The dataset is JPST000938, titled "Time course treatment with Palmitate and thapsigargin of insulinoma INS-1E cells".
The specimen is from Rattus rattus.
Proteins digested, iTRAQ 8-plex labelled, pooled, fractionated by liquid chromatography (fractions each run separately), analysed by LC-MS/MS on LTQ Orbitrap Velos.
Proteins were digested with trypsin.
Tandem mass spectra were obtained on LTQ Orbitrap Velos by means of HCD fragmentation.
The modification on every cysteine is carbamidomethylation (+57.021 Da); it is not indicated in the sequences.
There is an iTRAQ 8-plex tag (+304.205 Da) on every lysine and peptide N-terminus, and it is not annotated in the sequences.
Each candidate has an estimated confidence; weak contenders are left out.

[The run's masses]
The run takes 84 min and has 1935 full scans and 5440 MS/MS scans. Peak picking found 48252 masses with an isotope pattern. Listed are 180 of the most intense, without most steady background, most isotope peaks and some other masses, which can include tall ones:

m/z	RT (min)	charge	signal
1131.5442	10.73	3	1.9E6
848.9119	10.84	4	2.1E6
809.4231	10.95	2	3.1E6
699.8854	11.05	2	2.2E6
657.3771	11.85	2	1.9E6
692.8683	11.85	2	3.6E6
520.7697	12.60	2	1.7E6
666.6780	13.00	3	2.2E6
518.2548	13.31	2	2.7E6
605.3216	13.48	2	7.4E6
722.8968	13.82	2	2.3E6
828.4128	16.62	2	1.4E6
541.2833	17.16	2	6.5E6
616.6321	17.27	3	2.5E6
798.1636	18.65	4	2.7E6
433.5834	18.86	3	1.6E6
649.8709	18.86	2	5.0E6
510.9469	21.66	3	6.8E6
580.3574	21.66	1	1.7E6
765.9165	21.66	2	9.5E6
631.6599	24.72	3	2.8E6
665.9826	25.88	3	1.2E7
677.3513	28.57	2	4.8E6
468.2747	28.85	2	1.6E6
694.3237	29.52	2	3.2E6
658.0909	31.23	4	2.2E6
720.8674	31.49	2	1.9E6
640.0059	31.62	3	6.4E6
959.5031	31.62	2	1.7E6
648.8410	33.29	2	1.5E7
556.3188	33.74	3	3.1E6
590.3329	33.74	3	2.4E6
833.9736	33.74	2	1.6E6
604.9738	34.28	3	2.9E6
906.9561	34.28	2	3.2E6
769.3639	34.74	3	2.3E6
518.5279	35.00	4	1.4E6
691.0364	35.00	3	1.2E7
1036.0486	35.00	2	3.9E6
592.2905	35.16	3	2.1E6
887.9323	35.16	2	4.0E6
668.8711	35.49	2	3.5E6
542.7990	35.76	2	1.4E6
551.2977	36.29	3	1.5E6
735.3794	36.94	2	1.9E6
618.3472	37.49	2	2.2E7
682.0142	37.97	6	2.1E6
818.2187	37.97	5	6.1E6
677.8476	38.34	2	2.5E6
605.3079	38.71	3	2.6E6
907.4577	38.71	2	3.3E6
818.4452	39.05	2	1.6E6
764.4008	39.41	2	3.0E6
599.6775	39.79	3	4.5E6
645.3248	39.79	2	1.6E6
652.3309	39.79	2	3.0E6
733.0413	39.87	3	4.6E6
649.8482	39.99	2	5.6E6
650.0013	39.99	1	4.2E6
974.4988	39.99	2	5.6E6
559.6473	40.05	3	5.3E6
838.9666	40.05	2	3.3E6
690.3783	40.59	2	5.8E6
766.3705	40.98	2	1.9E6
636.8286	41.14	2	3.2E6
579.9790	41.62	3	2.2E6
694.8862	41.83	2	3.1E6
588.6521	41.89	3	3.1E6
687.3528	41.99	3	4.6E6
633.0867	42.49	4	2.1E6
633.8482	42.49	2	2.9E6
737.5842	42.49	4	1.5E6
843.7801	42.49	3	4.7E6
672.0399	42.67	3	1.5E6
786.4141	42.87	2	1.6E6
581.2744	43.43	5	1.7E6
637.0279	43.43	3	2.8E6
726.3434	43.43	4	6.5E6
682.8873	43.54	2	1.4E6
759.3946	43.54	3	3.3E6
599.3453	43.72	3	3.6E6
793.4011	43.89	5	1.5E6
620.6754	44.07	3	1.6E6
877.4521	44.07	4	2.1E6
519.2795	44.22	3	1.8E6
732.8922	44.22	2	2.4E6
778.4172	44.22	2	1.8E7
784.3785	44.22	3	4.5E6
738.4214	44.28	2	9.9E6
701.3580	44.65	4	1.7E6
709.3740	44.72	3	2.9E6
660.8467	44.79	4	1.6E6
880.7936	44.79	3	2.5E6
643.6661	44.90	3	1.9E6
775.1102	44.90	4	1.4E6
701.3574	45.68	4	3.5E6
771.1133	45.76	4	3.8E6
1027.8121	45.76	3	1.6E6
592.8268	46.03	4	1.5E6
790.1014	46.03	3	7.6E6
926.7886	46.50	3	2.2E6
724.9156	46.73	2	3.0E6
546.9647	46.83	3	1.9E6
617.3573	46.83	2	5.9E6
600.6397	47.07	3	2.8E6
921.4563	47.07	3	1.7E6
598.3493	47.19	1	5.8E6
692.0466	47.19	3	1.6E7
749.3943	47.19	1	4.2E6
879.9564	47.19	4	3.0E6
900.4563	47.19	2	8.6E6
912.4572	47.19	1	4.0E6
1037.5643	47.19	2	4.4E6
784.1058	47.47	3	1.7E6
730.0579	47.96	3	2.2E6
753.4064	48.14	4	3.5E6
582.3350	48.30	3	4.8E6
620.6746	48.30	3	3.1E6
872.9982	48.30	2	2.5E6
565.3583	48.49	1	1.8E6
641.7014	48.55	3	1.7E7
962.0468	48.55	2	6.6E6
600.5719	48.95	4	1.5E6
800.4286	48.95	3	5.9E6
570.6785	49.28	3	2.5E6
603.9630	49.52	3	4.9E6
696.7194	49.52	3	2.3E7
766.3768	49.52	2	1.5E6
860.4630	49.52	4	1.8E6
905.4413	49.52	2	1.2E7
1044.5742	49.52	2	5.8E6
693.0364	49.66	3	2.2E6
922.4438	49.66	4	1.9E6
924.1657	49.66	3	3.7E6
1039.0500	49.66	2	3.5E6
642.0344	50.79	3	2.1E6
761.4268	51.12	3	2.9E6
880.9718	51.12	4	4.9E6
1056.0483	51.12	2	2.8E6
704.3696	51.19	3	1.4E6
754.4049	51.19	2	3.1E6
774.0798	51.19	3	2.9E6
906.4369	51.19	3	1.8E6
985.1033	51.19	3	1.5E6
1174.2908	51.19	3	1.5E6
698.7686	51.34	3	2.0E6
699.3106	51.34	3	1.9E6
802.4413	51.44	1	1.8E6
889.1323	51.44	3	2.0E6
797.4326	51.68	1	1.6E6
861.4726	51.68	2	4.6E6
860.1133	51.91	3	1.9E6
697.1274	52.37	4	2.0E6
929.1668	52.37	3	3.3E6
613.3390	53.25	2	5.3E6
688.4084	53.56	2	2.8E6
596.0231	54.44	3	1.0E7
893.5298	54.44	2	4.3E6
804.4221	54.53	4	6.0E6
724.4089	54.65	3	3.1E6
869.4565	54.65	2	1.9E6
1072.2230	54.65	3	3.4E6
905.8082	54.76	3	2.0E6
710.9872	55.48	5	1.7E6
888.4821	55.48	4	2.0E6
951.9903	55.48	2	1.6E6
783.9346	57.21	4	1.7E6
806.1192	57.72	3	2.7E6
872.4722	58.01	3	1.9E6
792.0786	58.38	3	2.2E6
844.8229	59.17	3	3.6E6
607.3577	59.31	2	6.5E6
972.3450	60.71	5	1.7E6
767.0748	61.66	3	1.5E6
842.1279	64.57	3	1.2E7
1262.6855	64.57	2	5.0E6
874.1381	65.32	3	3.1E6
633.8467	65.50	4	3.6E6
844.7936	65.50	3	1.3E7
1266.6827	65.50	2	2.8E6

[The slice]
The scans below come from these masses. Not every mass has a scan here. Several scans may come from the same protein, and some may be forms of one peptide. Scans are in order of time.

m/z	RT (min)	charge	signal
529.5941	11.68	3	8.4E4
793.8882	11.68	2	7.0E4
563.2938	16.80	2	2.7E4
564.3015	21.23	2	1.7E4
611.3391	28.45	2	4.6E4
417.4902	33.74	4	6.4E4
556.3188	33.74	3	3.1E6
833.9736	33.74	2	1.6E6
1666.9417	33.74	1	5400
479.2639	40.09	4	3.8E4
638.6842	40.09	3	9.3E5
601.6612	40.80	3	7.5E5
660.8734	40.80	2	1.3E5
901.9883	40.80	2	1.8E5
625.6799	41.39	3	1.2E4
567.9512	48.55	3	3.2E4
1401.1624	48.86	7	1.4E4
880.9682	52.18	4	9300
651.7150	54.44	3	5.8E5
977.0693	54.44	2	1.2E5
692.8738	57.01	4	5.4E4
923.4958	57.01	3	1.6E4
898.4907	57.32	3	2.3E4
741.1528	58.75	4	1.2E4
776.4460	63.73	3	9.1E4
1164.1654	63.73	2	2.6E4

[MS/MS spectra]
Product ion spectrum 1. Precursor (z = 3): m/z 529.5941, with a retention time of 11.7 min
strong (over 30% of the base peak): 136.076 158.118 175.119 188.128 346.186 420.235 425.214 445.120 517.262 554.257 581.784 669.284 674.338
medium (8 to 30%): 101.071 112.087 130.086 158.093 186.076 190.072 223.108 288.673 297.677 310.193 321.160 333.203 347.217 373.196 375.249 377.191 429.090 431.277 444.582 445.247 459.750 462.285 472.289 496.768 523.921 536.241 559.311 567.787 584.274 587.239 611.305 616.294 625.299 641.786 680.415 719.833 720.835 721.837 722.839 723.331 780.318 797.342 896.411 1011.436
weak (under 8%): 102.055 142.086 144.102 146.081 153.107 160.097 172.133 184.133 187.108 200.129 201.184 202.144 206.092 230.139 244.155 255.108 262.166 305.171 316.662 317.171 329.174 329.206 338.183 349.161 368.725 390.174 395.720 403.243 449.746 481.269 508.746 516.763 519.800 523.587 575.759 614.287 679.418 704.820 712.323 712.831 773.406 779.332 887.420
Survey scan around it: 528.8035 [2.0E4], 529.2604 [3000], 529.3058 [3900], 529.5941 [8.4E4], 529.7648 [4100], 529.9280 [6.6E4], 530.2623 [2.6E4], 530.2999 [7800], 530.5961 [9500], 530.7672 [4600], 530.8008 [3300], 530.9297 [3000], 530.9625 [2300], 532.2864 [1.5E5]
Ions assigned:
y1: 175.119
y2: 338.183
y3: 425.214
y4: 554.257
y5: 669.284
y6: 797.342
y7: 896.411
y8: 1011.436
y9²⁺: 584.274
b1: 420.235
b2²⁺: 288.673
b3²⁺: 346.186
b4²⁺: 395.720
b5²⁺: 459.750
b6²⁺: 517.262
b7²⁺: 581.784
b8²⁺: 625.299
y1-NH3: 158.093
y2-NH3: 321.160
y4-H2O: 536.241
y6-H2O: 779.332
y6-NH3: 780.318
y6-H2O²⁺: 390.174
y9-NH3²⁺: 575.759
b2-NH3: 559.311
b3-NH3: 674.338
b4-NH3: 773.406
b6-NH3²⁺: 508.746
b8-H2O²⁺: 616.294
precursor-H2O³⁺: 523.587
precursor-NH3³⁺: 523.921
immonium Q: 101.071
immonium E: 102.055
immonium R-NH3: 112.087
immonium Y: 136.076
Possible identities:
  DRDVQDESYR: 0.99
From: Pseudouridylate synthase 1 homolog (Pus1, Q4KM92, Rattus norvegicus)

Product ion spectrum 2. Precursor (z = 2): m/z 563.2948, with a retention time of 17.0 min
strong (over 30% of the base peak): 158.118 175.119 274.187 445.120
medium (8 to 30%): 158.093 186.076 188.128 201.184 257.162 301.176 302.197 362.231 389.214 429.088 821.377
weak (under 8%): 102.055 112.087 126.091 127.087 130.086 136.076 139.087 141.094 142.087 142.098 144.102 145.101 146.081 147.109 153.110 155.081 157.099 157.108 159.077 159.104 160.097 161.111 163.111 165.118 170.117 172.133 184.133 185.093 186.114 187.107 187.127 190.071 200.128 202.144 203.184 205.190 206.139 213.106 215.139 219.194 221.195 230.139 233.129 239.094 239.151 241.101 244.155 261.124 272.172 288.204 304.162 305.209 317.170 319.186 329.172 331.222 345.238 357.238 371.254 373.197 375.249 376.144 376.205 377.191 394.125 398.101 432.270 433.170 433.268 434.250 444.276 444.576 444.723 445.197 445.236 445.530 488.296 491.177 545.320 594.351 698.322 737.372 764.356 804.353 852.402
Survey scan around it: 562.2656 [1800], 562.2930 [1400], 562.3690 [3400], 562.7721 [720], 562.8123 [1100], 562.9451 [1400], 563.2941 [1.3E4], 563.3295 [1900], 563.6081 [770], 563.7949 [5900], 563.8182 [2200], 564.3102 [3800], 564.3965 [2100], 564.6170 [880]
Ions assigned:
y1: 175.119
y2: 274.187
y3: 389.214
y6: 764.356
b1: 362.231
b4: 737.372
b5: 852.402
y1-H2O: 157.108
y1-NH3: 158.093
y2-NH3: 257.162
a3: 594.351
int. PYD: 376.144
int. YDD: 394.125
int. PYDD: 491.177
immonium R-NH3: 112.087
immonium Y: 136.076
cleaved tag: 305.209
Possible identities:
  GPYDDVR: 0.98
From: Zinc finger TRAF-type-containing protein 1 (Zftraf1, P0DW89, Rattus norvegicus)

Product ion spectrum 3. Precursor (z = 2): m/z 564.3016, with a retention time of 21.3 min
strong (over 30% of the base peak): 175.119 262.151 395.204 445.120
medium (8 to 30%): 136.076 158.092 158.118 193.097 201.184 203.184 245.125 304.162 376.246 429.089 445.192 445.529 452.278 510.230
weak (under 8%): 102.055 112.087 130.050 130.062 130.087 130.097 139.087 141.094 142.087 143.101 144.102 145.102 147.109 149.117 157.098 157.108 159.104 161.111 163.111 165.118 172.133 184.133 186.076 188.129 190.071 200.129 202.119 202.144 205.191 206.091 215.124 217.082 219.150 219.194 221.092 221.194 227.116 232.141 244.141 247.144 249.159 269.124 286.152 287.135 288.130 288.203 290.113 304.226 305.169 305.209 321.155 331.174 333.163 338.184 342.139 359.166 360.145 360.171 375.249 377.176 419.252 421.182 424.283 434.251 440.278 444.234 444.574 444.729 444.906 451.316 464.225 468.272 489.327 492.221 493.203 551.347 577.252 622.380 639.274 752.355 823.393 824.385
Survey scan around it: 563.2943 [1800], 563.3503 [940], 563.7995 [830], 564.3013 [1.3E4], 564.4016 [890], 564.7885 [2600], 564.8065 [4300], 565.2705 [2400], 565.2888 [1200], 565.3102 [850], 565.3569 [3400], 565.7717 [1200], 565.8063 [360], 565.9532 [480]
Ions assigned:
y1: 175.119
y2: 262.151
y3: 377.176
b1: 452.278
b3: 622.380
y1-H2O: 157.108
y1-NH3: 158.092
y2-H2O: 244.141
y2-NH3: 245.125
y3-H2O: 359.166
y3-NH3: 360.145
a1: 424.283
immonium E: 102.055
immonium R-NH3: 112.087
cleaved tag: 305.209
Possible identities:
  FAVEDSR: 0.80
From: Tenascin-R (Tnr, Q05546, Rattus norvegicus), if the peptide is right

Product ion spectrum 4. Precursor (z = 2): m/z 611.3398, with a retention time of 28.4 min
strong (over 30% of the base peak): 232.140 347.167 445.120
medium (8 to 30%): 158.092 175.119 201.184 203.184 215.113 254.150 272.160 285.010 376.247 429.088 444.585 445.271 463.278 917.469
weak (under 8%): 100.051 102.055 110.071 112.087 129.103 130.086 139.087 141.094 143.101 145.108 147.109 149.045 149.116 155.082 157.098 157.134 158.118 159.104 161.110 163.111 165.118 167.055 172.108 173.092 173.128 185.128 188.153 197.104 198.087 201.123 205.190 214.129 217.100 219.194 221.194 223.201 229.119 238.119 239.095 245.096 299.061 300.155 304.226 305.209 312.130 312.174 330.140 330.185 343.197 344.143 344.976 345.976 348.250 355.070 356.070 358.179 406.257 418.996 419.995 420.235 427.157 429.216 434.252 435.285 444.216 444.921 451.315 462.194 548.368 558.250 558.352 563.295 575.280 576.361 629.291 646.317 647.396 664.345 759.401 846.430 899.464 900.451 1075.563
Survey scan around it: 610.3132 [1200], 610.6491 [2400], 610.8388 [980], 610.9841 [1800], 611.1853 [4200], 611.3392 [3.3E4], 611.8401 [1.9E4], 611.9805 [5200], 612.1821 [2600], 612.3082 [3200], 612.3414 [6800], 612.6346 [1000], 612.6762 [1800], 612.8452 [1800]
Ions assigned:
y1: 175.119
y2: 232.140
y3: 347.167
y4: 462.194
y5: 575.280
y6: 646.317
y7: 759.401
y8: 846.430
b1: 376.247
b2: 463.278
b3: 576.361
b4: 647.396
y1-NH3: 158.092
y2-H2O: 214.129
y2-NH3: 215.113
y3-NH3: 330.140
y5-NH3: 558.250
y6-NH3: 629.291
b2-H2O: 445.271
b3-H2O: 558.352
a1: 348.250
a2: 435.285
a3: 548.368
int. IA-CO: 157.134
int. SI-CO: 173.128
int. IA: 185.128
int. SI: 201.123
int. ID: 229.119
int. SIA-H2O: 254.150
int. SIA: 272.160
int. AID: 300.155
int. IDN[+0.9840]: 344.143
immonium R-NH3: 112.087
cleaved tag: 305.209
Possible identities:
  ASIAIDN[+0.9840]GR: 0.99
From: Zinc finger CCHC-type and RNA-binding motif-containing protein 1 (Zcrb1, Q499V6, Rattus norvegicus)

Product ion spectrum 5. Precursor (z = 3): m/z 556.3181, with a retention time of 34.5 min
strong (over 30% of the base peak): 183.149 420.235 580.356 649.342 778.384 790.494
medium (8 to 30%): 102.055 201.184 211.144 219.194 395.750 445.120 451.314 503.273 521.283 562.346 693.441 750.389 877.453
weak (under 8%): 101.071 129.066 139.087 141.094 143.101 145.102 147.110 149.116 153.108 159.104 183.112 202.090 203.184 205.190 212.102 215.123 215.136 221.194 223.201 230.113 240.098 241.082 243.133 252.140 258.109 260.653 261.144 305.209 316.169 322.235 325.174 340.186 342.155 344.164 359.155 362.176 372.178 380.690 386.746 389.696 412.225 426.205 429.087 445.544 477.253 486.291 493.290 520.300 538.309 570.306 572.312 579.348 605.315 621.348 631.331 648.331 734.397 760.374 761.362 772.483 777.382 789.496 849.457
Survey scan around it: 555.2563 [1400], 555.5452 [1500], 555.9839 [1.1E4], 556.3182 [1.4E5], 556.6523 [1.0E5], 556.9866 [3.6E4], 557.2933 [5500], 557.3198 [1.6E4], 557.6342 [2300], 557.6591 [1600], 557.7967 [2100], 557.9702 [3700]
Ions assigned:
y1: 451.314
y2: 580.356
y3: 693.441
y4: 790.494
y4²⁺: 395.750
b1: 420.235
b2: 521.283
b3: 649.342
b4: 778.384
b5: 877.453
y2-H2O: 562.346
y4-H2O: 772.483
y4-H2O²⁺: 386.746
b2-H2O: 503.273
b3-H2O: 631.331
b4-H2O: 760.374
b4-NH3: 761.362
a2: 493.290
a3: 621.348
a4: 750.389
a5: 849.457
int. PL-CO: 183.149
int. PL: 211.144
int. TQ-H2O: 212.102
int. LE-CO: 215.136
int. TQ: 230.113
int. QE-H2O: 240.098
int. LE: 243.133
int. QE: 258.109
int. PLE: 340.186
int. TQE: 359.155
immonium Q: 101.071
immonium E: 102.055
cleaved tag: 305.209
Possible identities:
  DTQEVPLEK: 0.99
From: YTH domain-containing family protein (Ythdf2, Q1JU70, Rattus norvegicus)

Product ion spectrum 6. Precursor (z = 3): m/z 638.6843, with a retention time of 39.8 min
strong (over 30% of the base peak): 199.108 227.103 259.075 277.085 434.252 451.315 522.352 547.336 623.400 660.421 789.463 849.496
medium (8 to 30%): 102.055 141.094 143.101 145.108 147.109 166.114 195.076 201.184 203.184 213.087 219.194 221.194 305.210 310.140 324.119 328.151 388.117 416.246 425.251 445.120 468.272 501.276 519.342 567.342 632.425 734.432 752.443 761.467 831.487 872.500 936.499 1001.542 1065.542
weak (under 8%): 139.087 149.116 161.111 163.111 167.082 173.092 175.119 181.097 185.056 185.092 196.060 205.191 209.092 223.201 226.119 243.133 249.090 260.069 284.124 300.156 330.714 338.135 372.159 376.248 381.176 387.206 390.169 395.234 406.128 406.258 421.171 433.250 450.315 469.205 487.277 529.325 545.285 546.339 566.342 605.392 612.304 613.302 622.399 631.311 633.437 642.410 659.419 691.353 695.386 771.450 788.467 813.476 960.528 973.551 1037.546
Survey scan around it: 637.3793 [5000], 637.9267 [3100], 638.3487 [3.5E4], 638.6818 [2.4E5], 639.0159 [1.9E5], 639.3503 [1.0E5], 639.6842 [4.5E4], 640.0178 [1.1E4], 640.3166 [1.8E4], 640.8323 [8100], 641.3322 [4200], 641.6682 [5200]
Ions assigned:
y1: 451.315
y2: 522.352
y3: 623.400
y4: 752.443
y5: 849.496
y5²⁺: 425.251
b1: 434.252
b2: 547.336
b3: 660.421
b4: 789.463
b5: 936.499
b6: 1065.542
y3-H2O: 605.392
y4-H2O: 734.432
y5-H2O: 831.487
y5-H2O²⁺: 416.246
y6-H2O: 960.528
b2-H2O: 529.325
b3-H2O: 642.410
b4-H2O: 771.450
b5-CH4SO: 872.500
b6-CH4SO: 1001.542
a1: 406.258
a2: 519.342
a3: 632.425
a4: 761.467
a6: 1037.546
int. TA: 173.092
int. EP-CO: 199.108
int. EP-H2O: 209.092
int. EP: 227.103
int. LE: 243.133
int. EM[+15.9949]-CO: 249.090
int. EM[+15.9949]-H2O: 259.075
int. EM[+15.9949]: 277.085
int. PET-H2O: 310.140
int. PET: 328.151
int. LEM[+15.9949]-H2O: 372.159
int. EM[+15.9949]E-H2O: 388.117
int. LEM[+15.9949]: 390.169
int. EM[+15.9949]E: 406.128
immonium E: 102.055
cleaved tag: 305.210
a3 iso1: 633.437
Possible identities:
  ELLEM[+15.9949]EPETAK: 0.99
From: Endoribonuclease Dicer (Dicer1, A6JER2, Rattus norvegicus)

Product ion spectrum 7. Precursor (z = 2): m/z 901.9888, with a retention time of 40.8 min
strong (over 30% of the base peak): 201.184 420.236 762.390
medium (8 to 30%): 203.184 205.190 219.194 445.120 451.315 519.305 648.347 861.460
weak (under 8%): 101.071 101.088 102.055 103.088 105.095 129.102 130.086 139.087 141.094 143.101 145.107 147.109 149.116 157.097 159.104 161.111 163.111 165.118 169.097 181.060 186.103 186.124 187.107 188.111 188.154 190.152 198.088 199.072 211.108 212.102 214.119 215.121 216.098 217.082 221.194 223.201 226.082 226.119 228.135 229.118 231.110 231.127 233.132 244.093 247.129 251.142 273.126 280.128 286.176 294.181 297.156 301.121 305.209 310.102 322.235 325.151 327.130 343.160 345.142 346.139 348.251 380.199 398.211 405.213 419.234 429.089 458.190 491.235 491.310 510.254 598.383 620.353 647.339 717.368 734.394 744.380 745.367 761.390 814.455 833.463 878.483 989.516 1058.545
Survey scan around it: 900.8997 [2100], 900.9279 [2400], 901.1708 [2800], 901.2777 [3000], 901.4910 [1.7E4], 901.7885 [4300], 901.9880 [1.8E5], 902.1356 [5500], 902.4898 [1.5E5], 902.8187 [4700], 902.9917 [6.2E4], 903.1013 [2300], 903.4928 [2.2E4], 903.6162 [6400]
Ions assigned:
y1: 451.315
y2: 598.383
y4: 814.455
b1: 420.236
b2: 519.305
b3: 648.347
b4: 762.390
b5: 861.460
b6: 989.516
b4-H2O: 744.380
b4-NH3: 745.367
b7-H2O: 1058.545
a2: 491.310
a3: 620.353
a4: 734.394
a5: 833.463
int. NV-CO: 186.124
int. QS-H2O: 198.088
int. SE-H2O: 199.072
int. VE-H2O: 211.108
int. NV: 214.119
int. QS: 216.098
int. SE: 217.082
int. EN-H2O: 226.082
int. VQ: 228.135
int. VE: 229.118
int. EN: 244.093
int. VEN-H2O: 325.151
int. QSE-H2O: 327.130
int. VEN: 343.160
int. QSE: 345.142
immonium Q: 101.071
immonium E: 102.055
cleaved tag: 305.209
Possible identities:
  DVENVQSEFK: 0.99
From: Similar to 9230105E10Rik protein (Trim5, F7FKX1, Rattus norvegicus)

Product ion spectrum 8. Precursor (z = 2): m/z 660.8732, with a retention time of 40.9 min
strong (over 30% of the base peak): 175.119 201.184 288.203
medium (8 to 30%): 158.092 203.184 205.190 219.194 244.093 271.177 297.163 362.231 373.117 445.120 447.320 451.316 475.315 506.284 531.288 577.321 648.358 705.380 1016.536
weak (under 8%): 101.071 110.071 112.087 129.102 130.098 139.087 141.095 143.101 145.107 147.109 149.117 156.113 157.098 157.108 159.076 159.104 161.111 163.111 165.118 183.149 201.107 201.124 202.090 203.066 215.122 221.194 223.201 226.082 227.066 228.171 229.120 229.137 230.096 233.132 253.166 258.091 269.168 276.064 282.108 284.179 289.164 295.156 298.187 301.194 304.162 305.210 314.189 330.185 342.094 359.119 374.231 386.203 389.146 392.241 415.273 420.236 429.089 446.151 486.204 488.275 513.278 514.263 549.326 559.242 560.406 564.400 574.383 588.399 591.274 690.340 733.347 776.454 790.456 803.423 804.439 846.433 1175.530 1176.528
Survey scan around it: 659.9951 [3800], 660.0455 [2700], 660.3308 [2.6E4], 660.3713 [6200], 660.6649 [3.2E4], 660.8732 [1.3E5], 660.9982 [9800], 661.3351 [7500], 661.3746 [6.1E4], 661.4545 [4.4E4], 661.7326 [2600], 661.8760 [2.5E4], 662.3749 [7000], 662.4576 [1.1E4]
Ions assigned:
y1: 175.119
y2: 288.203
y4: 531.288
y6: 733.347
y7: 846.433
b1: 362.231
b2: 475.315
b3: 588.399
b5: 790.456
y1-H2O: 157.108
y1-NH3: 158.092
y2-NH3: 271.177
y3-NH3: 386.203
y4-H2O: 513.278
y4-NH3: 514.263
a2: 447.320
a3: 560.406
int. DQD: 359.119
int. SDQD: 446.151
immonium Q: 101.071
immonium R-NH3: 112.087
cleaved tag: 305.210
Possible identities:
  GLLSDQDLR: 0.99
From: DnaJ homolog subfamily C member 30, mitochondrial (Dnajc30, A6J0F1, Rattus norvegicus)

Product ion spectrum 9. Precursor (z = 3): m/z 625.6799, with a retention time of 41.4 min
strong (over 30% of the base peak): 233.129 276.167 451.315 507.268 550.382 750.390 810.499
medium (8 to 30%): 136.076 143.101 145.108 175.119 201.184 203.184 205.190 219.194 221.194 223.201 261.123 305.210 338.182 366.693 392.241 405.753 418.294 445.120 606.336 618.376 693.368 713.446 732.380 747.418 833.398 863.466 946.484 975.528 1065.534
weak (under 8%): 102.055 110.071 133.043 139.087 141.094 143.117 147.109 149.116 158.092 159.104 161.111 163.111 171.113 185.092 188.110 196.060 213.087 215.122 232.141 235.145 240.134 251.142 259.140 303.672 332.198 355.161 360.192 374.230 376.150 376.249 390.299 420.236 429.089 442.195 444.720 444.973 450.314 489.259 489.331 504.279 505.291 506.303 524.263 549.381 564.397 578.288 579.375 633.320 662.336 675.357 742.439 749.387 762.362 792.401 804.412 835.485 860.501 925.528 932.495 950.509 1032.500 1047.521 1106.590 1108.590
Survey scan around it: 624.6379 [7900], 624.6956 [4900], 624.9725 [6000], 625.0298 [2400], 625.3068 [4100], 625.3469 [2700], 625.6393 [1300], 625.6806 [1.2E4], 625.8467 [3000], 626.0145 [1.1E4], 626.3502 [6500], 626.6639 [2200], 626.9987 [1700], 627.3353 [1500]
Ions assigned:
y1: 451.315
y2: 550.382
y3: 713.446
y4: 810.499
y4²⁺: 405.753
y5: 925.528
b1: 392.241
b2: 507.268
b3: 606.336
b4: 693.368
b5: 750.390
b6: 863.466
b7: 950.509
b8: 1065.534
b2-H2O: 489.259
b4-H2O: 675.357
b5-H2O: 732.380
b7-H2O: 932.495
b8-H2O: 1047.521
a6: 835.485
int. GL-CO: 143.117
int. GL: 171.113
int. DP-CO: 185.092
int. DP: 213.087
int. PY-CO: 233.129
int. PY: 261.123
int. PYV: 360.192
int. DPY: 376.150
immonium Y: 136.076
cleaved tag: 305.210
Possible identities:
  SDVSGLSDPYVK: 0.99
From: Synaptotagmin-4 (Syt4, P50232, Rattus norvegicus)

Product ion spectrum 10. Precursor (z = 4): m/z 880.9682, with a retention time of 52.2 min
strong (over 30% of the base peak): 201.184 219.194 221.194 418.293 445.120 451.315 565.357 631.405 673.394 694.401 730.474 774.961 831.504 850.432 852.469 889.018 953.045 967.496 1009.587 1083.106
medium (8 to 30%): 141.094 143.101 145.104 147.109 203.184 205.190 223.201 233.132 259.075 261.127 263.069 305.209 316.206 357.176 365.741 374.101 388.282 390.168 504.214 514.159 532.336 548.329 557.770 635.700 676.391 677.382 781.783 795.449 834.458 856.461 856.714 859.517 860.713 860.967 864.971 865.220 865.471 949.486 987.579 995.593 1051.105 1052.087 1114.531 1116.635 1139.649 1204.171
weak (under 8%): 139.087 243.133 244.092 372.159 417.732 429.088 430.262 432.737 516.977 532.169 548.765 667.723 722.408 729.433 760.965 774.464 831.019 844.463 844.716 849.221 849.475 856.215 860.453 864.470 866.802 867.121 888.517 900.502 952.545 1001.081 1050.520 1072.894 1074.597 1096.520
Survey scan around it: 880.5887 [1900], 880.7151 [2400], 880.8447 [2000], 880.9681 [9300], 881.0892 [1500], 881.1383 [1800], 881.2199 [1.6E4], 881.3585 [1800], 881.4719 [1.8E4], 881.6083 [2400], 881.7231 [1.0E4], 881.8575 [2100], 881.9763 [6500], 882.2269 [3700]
Ions assigned:
y1: 451.315
y2: 565.357
y3: 694.401
y4: 795.449
y5: 852.469
y6: 967.496
y7: 1114.531
y7²⁺: 557.770
b1: 418.293
b2: 532.336
b3: 631.405
b4: 730.474
b5: 859.517
b6: 987.579
b8²⁺: 774.961
b9²⁺: 831.504
b10²⁺: 889.018
b11²⁺: 953.045
b12²⁺: 1009.587
b13²⁺: 1083.106
b14²⁺: 1139.649
b15²⁺: 1204.171
y2-NH3: 548.329
y3-H2O: 676.391
y5-H2O: 834.458
y5-H2O²⁺: 417.732
y6-H2O: 949.486
y7-CH4SO: 1050.520
y7-H2O: 1096.520
y7-H2O²⁺: 548.765
b12-NH3²⁺: 1001.081
b13-NH3²⁺: 1074.597
precursor-CH4SO⁴⁺: 864.971
int. LM[+15.9949]-CO: 233.132
int. IE: 243.133
int. DQ: 244.092
int. LM[+15.9949]: 261.127
int. M[+15.9949]D: 263.069
int. VEQ: 357.176
int. M[+15.9949]IE-H2O: 372.159
int. M[+15.9949]IE: 390.168
int. DQLM[+15.9949]: 504.214
cleaved tag: 305.209
precursor-CH4SO⁴⁺ iso1: 865.220
precursor-CH4SO⁴⁺ iso2: 865.471
Possible identities:
  LNVVEQEKIDQLM[+15.9949]IEM[+15.9949]DGTENK: 0.99
From: Alpha-enolase (Eno1, P04764, Rattus norvegicus)

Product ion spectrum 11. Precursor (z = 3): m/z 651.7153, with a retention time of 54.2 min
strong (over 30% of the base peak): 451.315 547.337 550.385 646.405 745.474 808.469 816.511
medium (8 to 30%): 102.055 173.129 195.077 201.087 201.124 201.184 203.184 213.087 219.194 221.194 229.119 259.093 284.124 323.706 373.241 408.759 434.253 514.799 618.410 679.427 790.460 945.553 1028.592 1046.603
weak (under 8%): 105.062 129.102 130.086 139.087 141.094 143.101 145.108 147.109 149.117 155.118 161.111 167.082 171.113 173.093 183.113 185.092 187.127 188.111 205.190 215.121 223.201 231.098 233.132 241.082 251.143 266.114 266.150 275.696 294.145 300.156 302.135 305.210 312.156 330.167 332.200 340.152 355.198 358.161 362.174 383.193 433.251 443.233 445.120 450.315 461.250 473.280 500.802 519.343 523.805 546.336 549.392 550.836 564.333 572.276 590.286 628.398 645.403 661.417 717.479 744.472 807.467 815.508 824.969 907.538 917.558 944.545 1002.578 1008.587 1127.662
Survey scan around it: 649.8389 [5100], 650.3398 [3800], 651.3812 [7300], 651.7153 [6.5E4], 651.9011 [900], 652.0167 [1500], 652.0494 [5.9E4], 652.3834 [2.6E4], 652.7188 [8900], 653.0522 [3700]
Ions assigned:
y1: 451.315
y2: 550.385
y2²⁺: 275.696
y3: 679.427
y4: 808.469
y5: 907.538
y6: 1008.587
b1: 434.253
b2: 547.337
b3: 646.405
b4: 745.474
b5: 816.511
b6: 945.553
b7: 1046.603
y3-H2O: 661.417
y4-H2O: 790.460
b3-H2O: 628.398
b7-H2O: 1028.592
b8-H2O: 1127.662
a2: 519.343
a3: 618.410
a4: 717.479
a6: 917.558
int. VA: 171.113
int. AE-CO: 173.093
int. TV-CO: 173.129
int. TV-H2O: 183.113
int. AE: 201.087
int. TV: 201.124
int. ET-H2O: 213.087
int. VE: 229.119
int. ET: 231.098
int. EE-H2O: 241.082
int. EE: 259.093
int. AET-H2O: 284.124
int. VAE: 300.156
int. AET: 302.135
int. ETV-H2O: 312.156
int. ETV: 330.167
int. VEE-H2O: 340.152
int. VEE: 358.161
immonium E: 102.055
cleaved tag: 305.210
Possible identities:
  ELVVAETVEEVK: 0.99
From: Large ribosomal subunit protein mL50 (ENSRNOG00000068816, A0A8I6AF38, Rattus norvegicus)

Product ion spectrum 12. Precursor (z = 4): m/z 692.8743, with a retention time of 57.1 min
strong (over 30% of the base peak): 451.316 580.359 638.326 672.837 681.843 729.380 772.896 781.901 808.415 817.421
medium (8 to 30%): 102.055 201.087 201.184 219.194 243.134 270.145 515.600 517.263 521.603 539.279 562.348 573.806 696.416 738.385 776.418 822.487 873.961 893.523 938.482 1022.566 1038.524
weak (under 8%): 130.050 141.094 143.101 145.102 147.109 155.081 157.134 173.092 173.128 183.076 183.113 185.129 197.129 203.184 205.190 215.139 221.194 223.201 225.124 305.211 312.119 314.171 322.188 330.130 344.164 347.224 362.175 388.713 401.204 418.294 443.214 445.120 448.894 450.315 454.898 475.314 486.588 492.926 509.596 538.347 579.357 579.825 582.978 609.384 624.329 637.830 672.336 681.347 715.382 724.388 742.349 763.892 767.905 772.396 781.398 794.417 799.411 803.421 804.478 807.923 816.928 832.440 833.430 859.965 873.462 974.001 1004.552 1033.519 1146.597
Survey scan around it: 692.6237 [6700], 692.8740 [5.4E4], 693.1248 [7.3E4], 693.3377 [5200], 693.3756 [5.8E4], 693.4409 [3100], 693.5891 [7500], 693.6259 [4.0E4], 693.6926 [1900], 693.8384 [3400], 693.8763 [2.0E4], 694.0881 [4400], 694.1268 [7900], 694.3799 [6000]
Ions assigned:
y1: 451.316
y2: 580.359
y3²⁺: 347.224
y4: 822.487
y5: 893.523
y6: 1022.566
b4: 776.418
b4²⁺: 388.713
b6: 1033.519
b6²⁺: 517.263
b7: 1146.597
b7²⁺: 573.806
b8²⁺: 638.326
b9²⁺: 681.843
b10²⁺: 738.385
b11²⁺: 781.901
b12²⁺: 817.421
b13²⁺: 873.961
b14²⁺: 938.482
b15²⁺: 974.001
b16²⁺: 1038.524
y2-H2O: 562.348
y4-H2O: 804.478
y6-H2O: 1004.552
y12-NH3²⁺: 803.421
y13-NH3²⁺: 859.965
b9-H2O²⁺: 672.837
b10-H2O²⁺: 729.380
b11-H2O²⁺: 772.896
b12-H2O²⁺: 808.415
int. AI-CO: 157.134
int. AE-CO: 173.092
int. AE-H2O: 183.076
int. AI: 185.129
int. AE: 201.087
int. EL-CO: 215.139
int. EL-H2O: 225.124
int. EL: 243.134
int. EAE-H2O: 312.119
int. AIE: 314.171
int. EAE: 330.130
int. SAIE: 401.204
int. IEAE: 443.214
immonium E: 102.055
cleaved tag: 305.211
Possible identities:
  RAEDQELESLSAIEAELEK: 0.99
From: Chromogranin-A (Chga, P10354, Rattus norvegicus)

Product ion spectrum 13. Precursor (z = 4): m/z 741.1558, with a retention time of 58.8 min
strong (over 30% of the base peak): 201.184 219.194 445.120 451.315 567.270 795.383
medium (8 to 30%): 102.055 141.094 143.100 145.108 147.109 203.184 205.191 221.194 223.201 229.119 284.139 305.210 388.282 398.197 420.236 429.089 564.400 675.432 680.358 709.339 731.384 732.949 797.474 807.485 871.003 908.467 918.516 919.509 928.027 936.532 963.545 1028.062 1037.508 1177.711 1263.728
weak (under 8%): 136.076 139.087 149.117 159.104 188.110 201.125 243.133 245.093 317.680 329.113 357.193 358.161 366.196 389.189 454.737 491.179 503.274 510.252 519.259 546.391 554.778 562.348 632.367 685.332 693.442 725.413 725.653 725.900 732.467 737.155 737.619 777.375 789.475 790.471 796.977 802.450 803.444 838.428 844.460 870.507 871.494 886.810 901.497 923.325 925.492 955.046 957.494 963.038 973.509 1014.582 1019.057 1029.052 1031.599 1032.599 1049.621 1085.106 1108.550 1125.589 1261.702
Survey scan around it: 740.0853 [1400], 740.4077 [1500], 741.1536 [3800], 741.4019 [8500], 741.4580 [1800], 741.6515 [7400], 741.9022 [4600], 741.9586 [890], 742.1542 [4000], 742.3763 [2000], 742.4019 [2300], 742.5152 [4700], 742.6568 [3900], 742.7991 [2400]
Ions assigned: nothing assigned
Possible identities: unidentified

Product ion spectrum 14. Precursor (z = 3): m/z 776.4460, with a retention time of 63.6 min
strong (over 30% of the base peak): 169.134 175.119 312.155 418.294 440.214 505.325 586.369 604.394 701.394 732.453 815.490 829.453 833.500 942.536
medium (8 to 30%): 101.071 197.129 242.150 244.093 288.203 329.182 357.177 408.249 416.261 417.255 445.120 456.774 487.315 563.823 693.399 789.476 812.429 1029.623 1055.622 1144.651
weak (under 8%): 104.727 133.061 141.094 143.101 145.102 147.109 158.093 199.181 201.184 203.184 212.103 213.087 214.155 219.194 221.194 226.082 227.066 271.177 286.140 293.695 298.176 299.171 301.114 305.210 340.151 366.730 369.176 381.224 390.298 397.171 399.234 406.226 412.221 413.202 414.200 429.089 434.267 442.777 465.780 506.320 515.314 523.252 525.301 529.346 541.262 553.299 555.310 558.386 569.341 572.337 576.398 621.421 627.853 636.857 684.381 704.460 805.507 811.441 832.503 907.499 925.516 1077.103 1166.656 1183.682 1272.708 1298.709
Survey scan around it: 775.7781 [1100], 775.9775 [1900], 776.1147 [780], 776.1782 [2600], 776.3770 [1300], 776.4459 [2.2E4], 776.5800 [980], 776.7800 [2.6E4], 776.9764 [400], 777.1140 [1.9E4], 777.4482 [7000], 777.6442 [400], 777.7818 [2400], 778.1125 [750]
Ions assigned:
y1: 175.119
y2: 288.203
y3: 416.261
y4: 529.346
y5: 586.369
y6: 701.394
y7: 829.453
y8: 942.536
y9: 1055.622
y10: 1183.682
y11: 1298.709
b1: 418.294
b2: 505.325
b3: 604.394
b4: 732.453
b5: 833.500
b7: 1029.623
b8: 1144.651
b9: 1272.708
y1-NH3: 158.093
y2-NH3: 271.177
y3-NH3: 399.234
y5-NH3: 569.341
y7-H2O: 811.441
y7-NH3: 812.429
y7-H2O²⁺: 406.226
y8-NH3: 925.516
y10-NH3: 1166.656
b2-H2O: 487.315
b5-H2O: 815.490
a1: 390.298
a3: 576.398
a4: 704.460
a5: 805.507
int. PV-CO: 169.134
int. PV: 197.129
int. QL-CO: 214.155
int. QL: 242.150
int. DQ: 244.093
int. DGL: 286.140
int. TPV: 298.176
int. GLQ: 299.171
int. QDG: 301.114
int. PVD: 312.155
int. VQT: 329.182
int. DQL: 357.177
int. TPVD: 413.202
int. LQDG: 414.200
int. PVDQ: 440.214
int. PVDQL: 553.299
immonium Q: 101.071
cleaved tag: 305.210
b2 iso1: 506.320
Possible identities:
  ISVQTPVDQLLQDGLQLR: 0.99
From: SET binding factor 1 (Sbf1, M0RAP5, Rattus norvegicus)

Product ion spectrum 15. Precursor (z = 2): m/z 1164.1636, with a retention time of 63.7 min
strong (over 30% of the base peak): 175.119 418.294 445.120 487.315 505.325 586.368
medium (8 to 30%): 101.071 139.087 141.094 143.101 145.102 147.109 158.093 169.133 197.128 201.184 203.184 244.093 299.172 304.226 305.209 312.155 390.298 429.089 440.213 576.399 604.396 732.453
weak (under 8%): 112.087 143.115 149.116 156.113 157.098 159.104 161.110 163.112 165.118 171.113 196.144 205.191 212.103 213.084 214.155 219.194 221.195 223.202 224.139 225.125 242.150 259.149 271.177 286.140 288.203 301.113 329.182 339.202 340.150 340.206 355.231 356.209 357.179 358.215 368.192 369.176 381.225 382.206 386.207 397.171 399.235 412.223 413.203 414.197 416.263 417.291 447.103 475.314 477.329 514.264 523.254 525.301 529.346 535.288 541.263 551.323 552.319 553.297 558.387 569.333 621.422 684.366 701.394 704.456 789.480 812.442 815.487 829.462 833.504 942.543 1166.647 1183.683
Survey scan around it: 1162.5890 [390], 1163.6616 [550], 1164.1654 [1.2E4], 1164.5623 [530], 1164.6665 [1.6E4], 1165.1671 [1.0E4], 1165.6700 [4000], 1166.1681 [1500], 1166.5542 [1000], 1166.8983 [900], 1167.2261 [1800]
Same neutral mass as scan 14, at another charge and at about the same time. Recurring here: scan 14's y2, y3, y4, y5, y6, y7, y8 and y10.
Ions assigned:
y1: 175.119
y2: 288.203
y3: 416.263
y4: 529.346
y5: 586.368
y6: 701.394
y7: 829.462
y8: 942.543
y10: 1183.683
b1: 418.294
b2: 505.325
b3: 604.396
b4: 732.453
b5: 833.504
y1-NH3: 158.093
y2-NH3: 271.177
y3-NH3: 399.235
y5-NH3: 569.333
y6-NH3: 684.366
y7-NH3: 812.442
y10-NH3: 1166.647
b2-H2O: 487.315
b5-H2O: 815.487
a1: 390.298
a2: 477.329
a3: 576.399
a4: 704.456
int. GL-CO: 143.115
int. PV-CO: 169.133
int. GL: 171.113
int. PV: 197.128
int. QL-CO: 214.155
int. QL: 242.150
int. DQ: 244.093
int. DGL: 286.140
int. GLQ: 299.172
int. QDG: 301.113
int. PVD: 312.155
int. VQT: 329.182
int. QLL: 355.231
int. DQL: 357.179
int. TPVD: 413.203
int. LQDG: 414.197
int. PVDQ: 440.213
int. PVDQL: 553.297
immonium Q: 101.071
immonium R-NH3: 112.087
cleaved tag: 305.209
Possible identities:
  ISVQTPVDQLLQDGLQLR: 0.99
From: SET binding factor 1 (Sbf1, M0RAP5, Rattus norvegicus)

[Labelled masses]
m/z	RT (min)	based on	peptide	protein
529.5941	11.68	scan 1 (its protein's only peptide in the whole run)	DRDVQDESYR	Pus1 (rests on one peptide)
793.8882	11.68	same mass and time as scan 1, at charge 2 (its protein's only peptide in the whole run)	DRDVQDESYR	Pus1 (rests on one peptide)
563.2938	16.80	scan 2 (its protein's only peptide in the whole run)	GPYDDVR	Zftraf1 (rests on one peptide)
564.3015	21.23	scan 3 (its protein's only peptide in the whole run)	FAVEDSR (uncertain)	Tnr, if the peptide is right (rests on one peptide)
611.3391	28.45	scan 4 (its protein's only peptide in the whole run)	ASIAIDN[+0.9840]GR	Zcrb1 (rests on one peptide)
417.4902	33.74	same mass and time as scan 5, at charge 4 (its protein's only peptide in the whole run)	DTQEVPLEK	Ythdf2 (rests on one peptide)
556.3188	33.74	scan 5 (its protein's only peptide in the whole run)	DTQEVPLEK	Ythdf2 (rests on one peptide)
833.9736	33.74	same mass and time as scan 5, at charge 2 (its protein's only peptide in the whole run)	DTQEVPLEK	Ythdf2 (rests on one peptide)
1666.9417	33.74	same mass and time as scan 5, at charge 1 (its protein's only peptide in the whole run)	DTQEVPLEK	Ythdf2 (rests on one peptide)
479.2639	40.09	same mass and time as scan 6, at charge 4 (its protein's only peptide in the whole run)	ELLEM[+15.9949]EPETAK	Dicer1 (rests on one peptide)
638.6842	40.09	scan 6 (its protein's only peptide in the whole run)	ELLEM[+15.9949]EPETAK	Dicer1 (rests on one peptide)
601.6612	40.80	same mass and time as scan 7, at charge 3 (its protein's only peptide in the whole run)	DVENVQSEFK	Trim5 (rests on one peptide)
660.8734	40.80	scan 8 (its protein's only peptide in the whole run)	GLLSDQDLR	Dnajc30 (rests on one peptide)
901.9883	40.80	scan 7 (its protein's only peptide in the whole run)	DVENVQSEFK	Trim5 (rests on one peptide)
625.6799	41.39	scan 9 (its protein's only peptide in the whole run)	SDVSGLSDPYVK	Syt4 (rests on one peptide)
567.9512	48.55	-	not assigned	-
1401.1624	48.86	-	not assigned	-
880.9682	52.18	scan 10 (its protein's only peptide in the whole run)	LNVVEQEKIDQLM[+15.9949]IEM[+15.9949]DGTENK	Eno1 (rests on one peptide)
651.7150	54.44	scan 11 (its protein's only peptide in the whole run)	ELVVAETVEEVK	Large ribosomal subunit protein mL50 (A0A8I6AF38) (rests on one peptide)
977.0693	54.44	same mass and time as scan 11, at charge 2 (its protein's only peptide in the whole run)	ELVVAETVEEVK	Large ribosomal subunit protein mL50 (A0A8I6AF38) (rests on one peptide)
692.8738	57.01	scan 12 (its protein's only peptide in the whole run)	RAEDQELESLSAIEAELEK	Chga (rests on one peptide)
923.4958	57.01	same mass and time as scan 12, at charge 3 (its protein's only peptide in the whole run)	RAEDQELESLSAIEAELEK	Chga (rests on one peptide)
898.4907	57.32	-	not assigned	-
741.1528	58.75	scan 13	not assigned	-
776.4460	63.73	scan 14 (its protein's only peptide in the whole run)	ISVQTPVDQLLQDGLQLR	Sbf1 (rests on one peptide)
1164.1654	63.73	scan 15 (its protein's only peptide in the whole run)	ISVQTPVDQLLQDGLQLR	Sbf1 (rests on one peptide)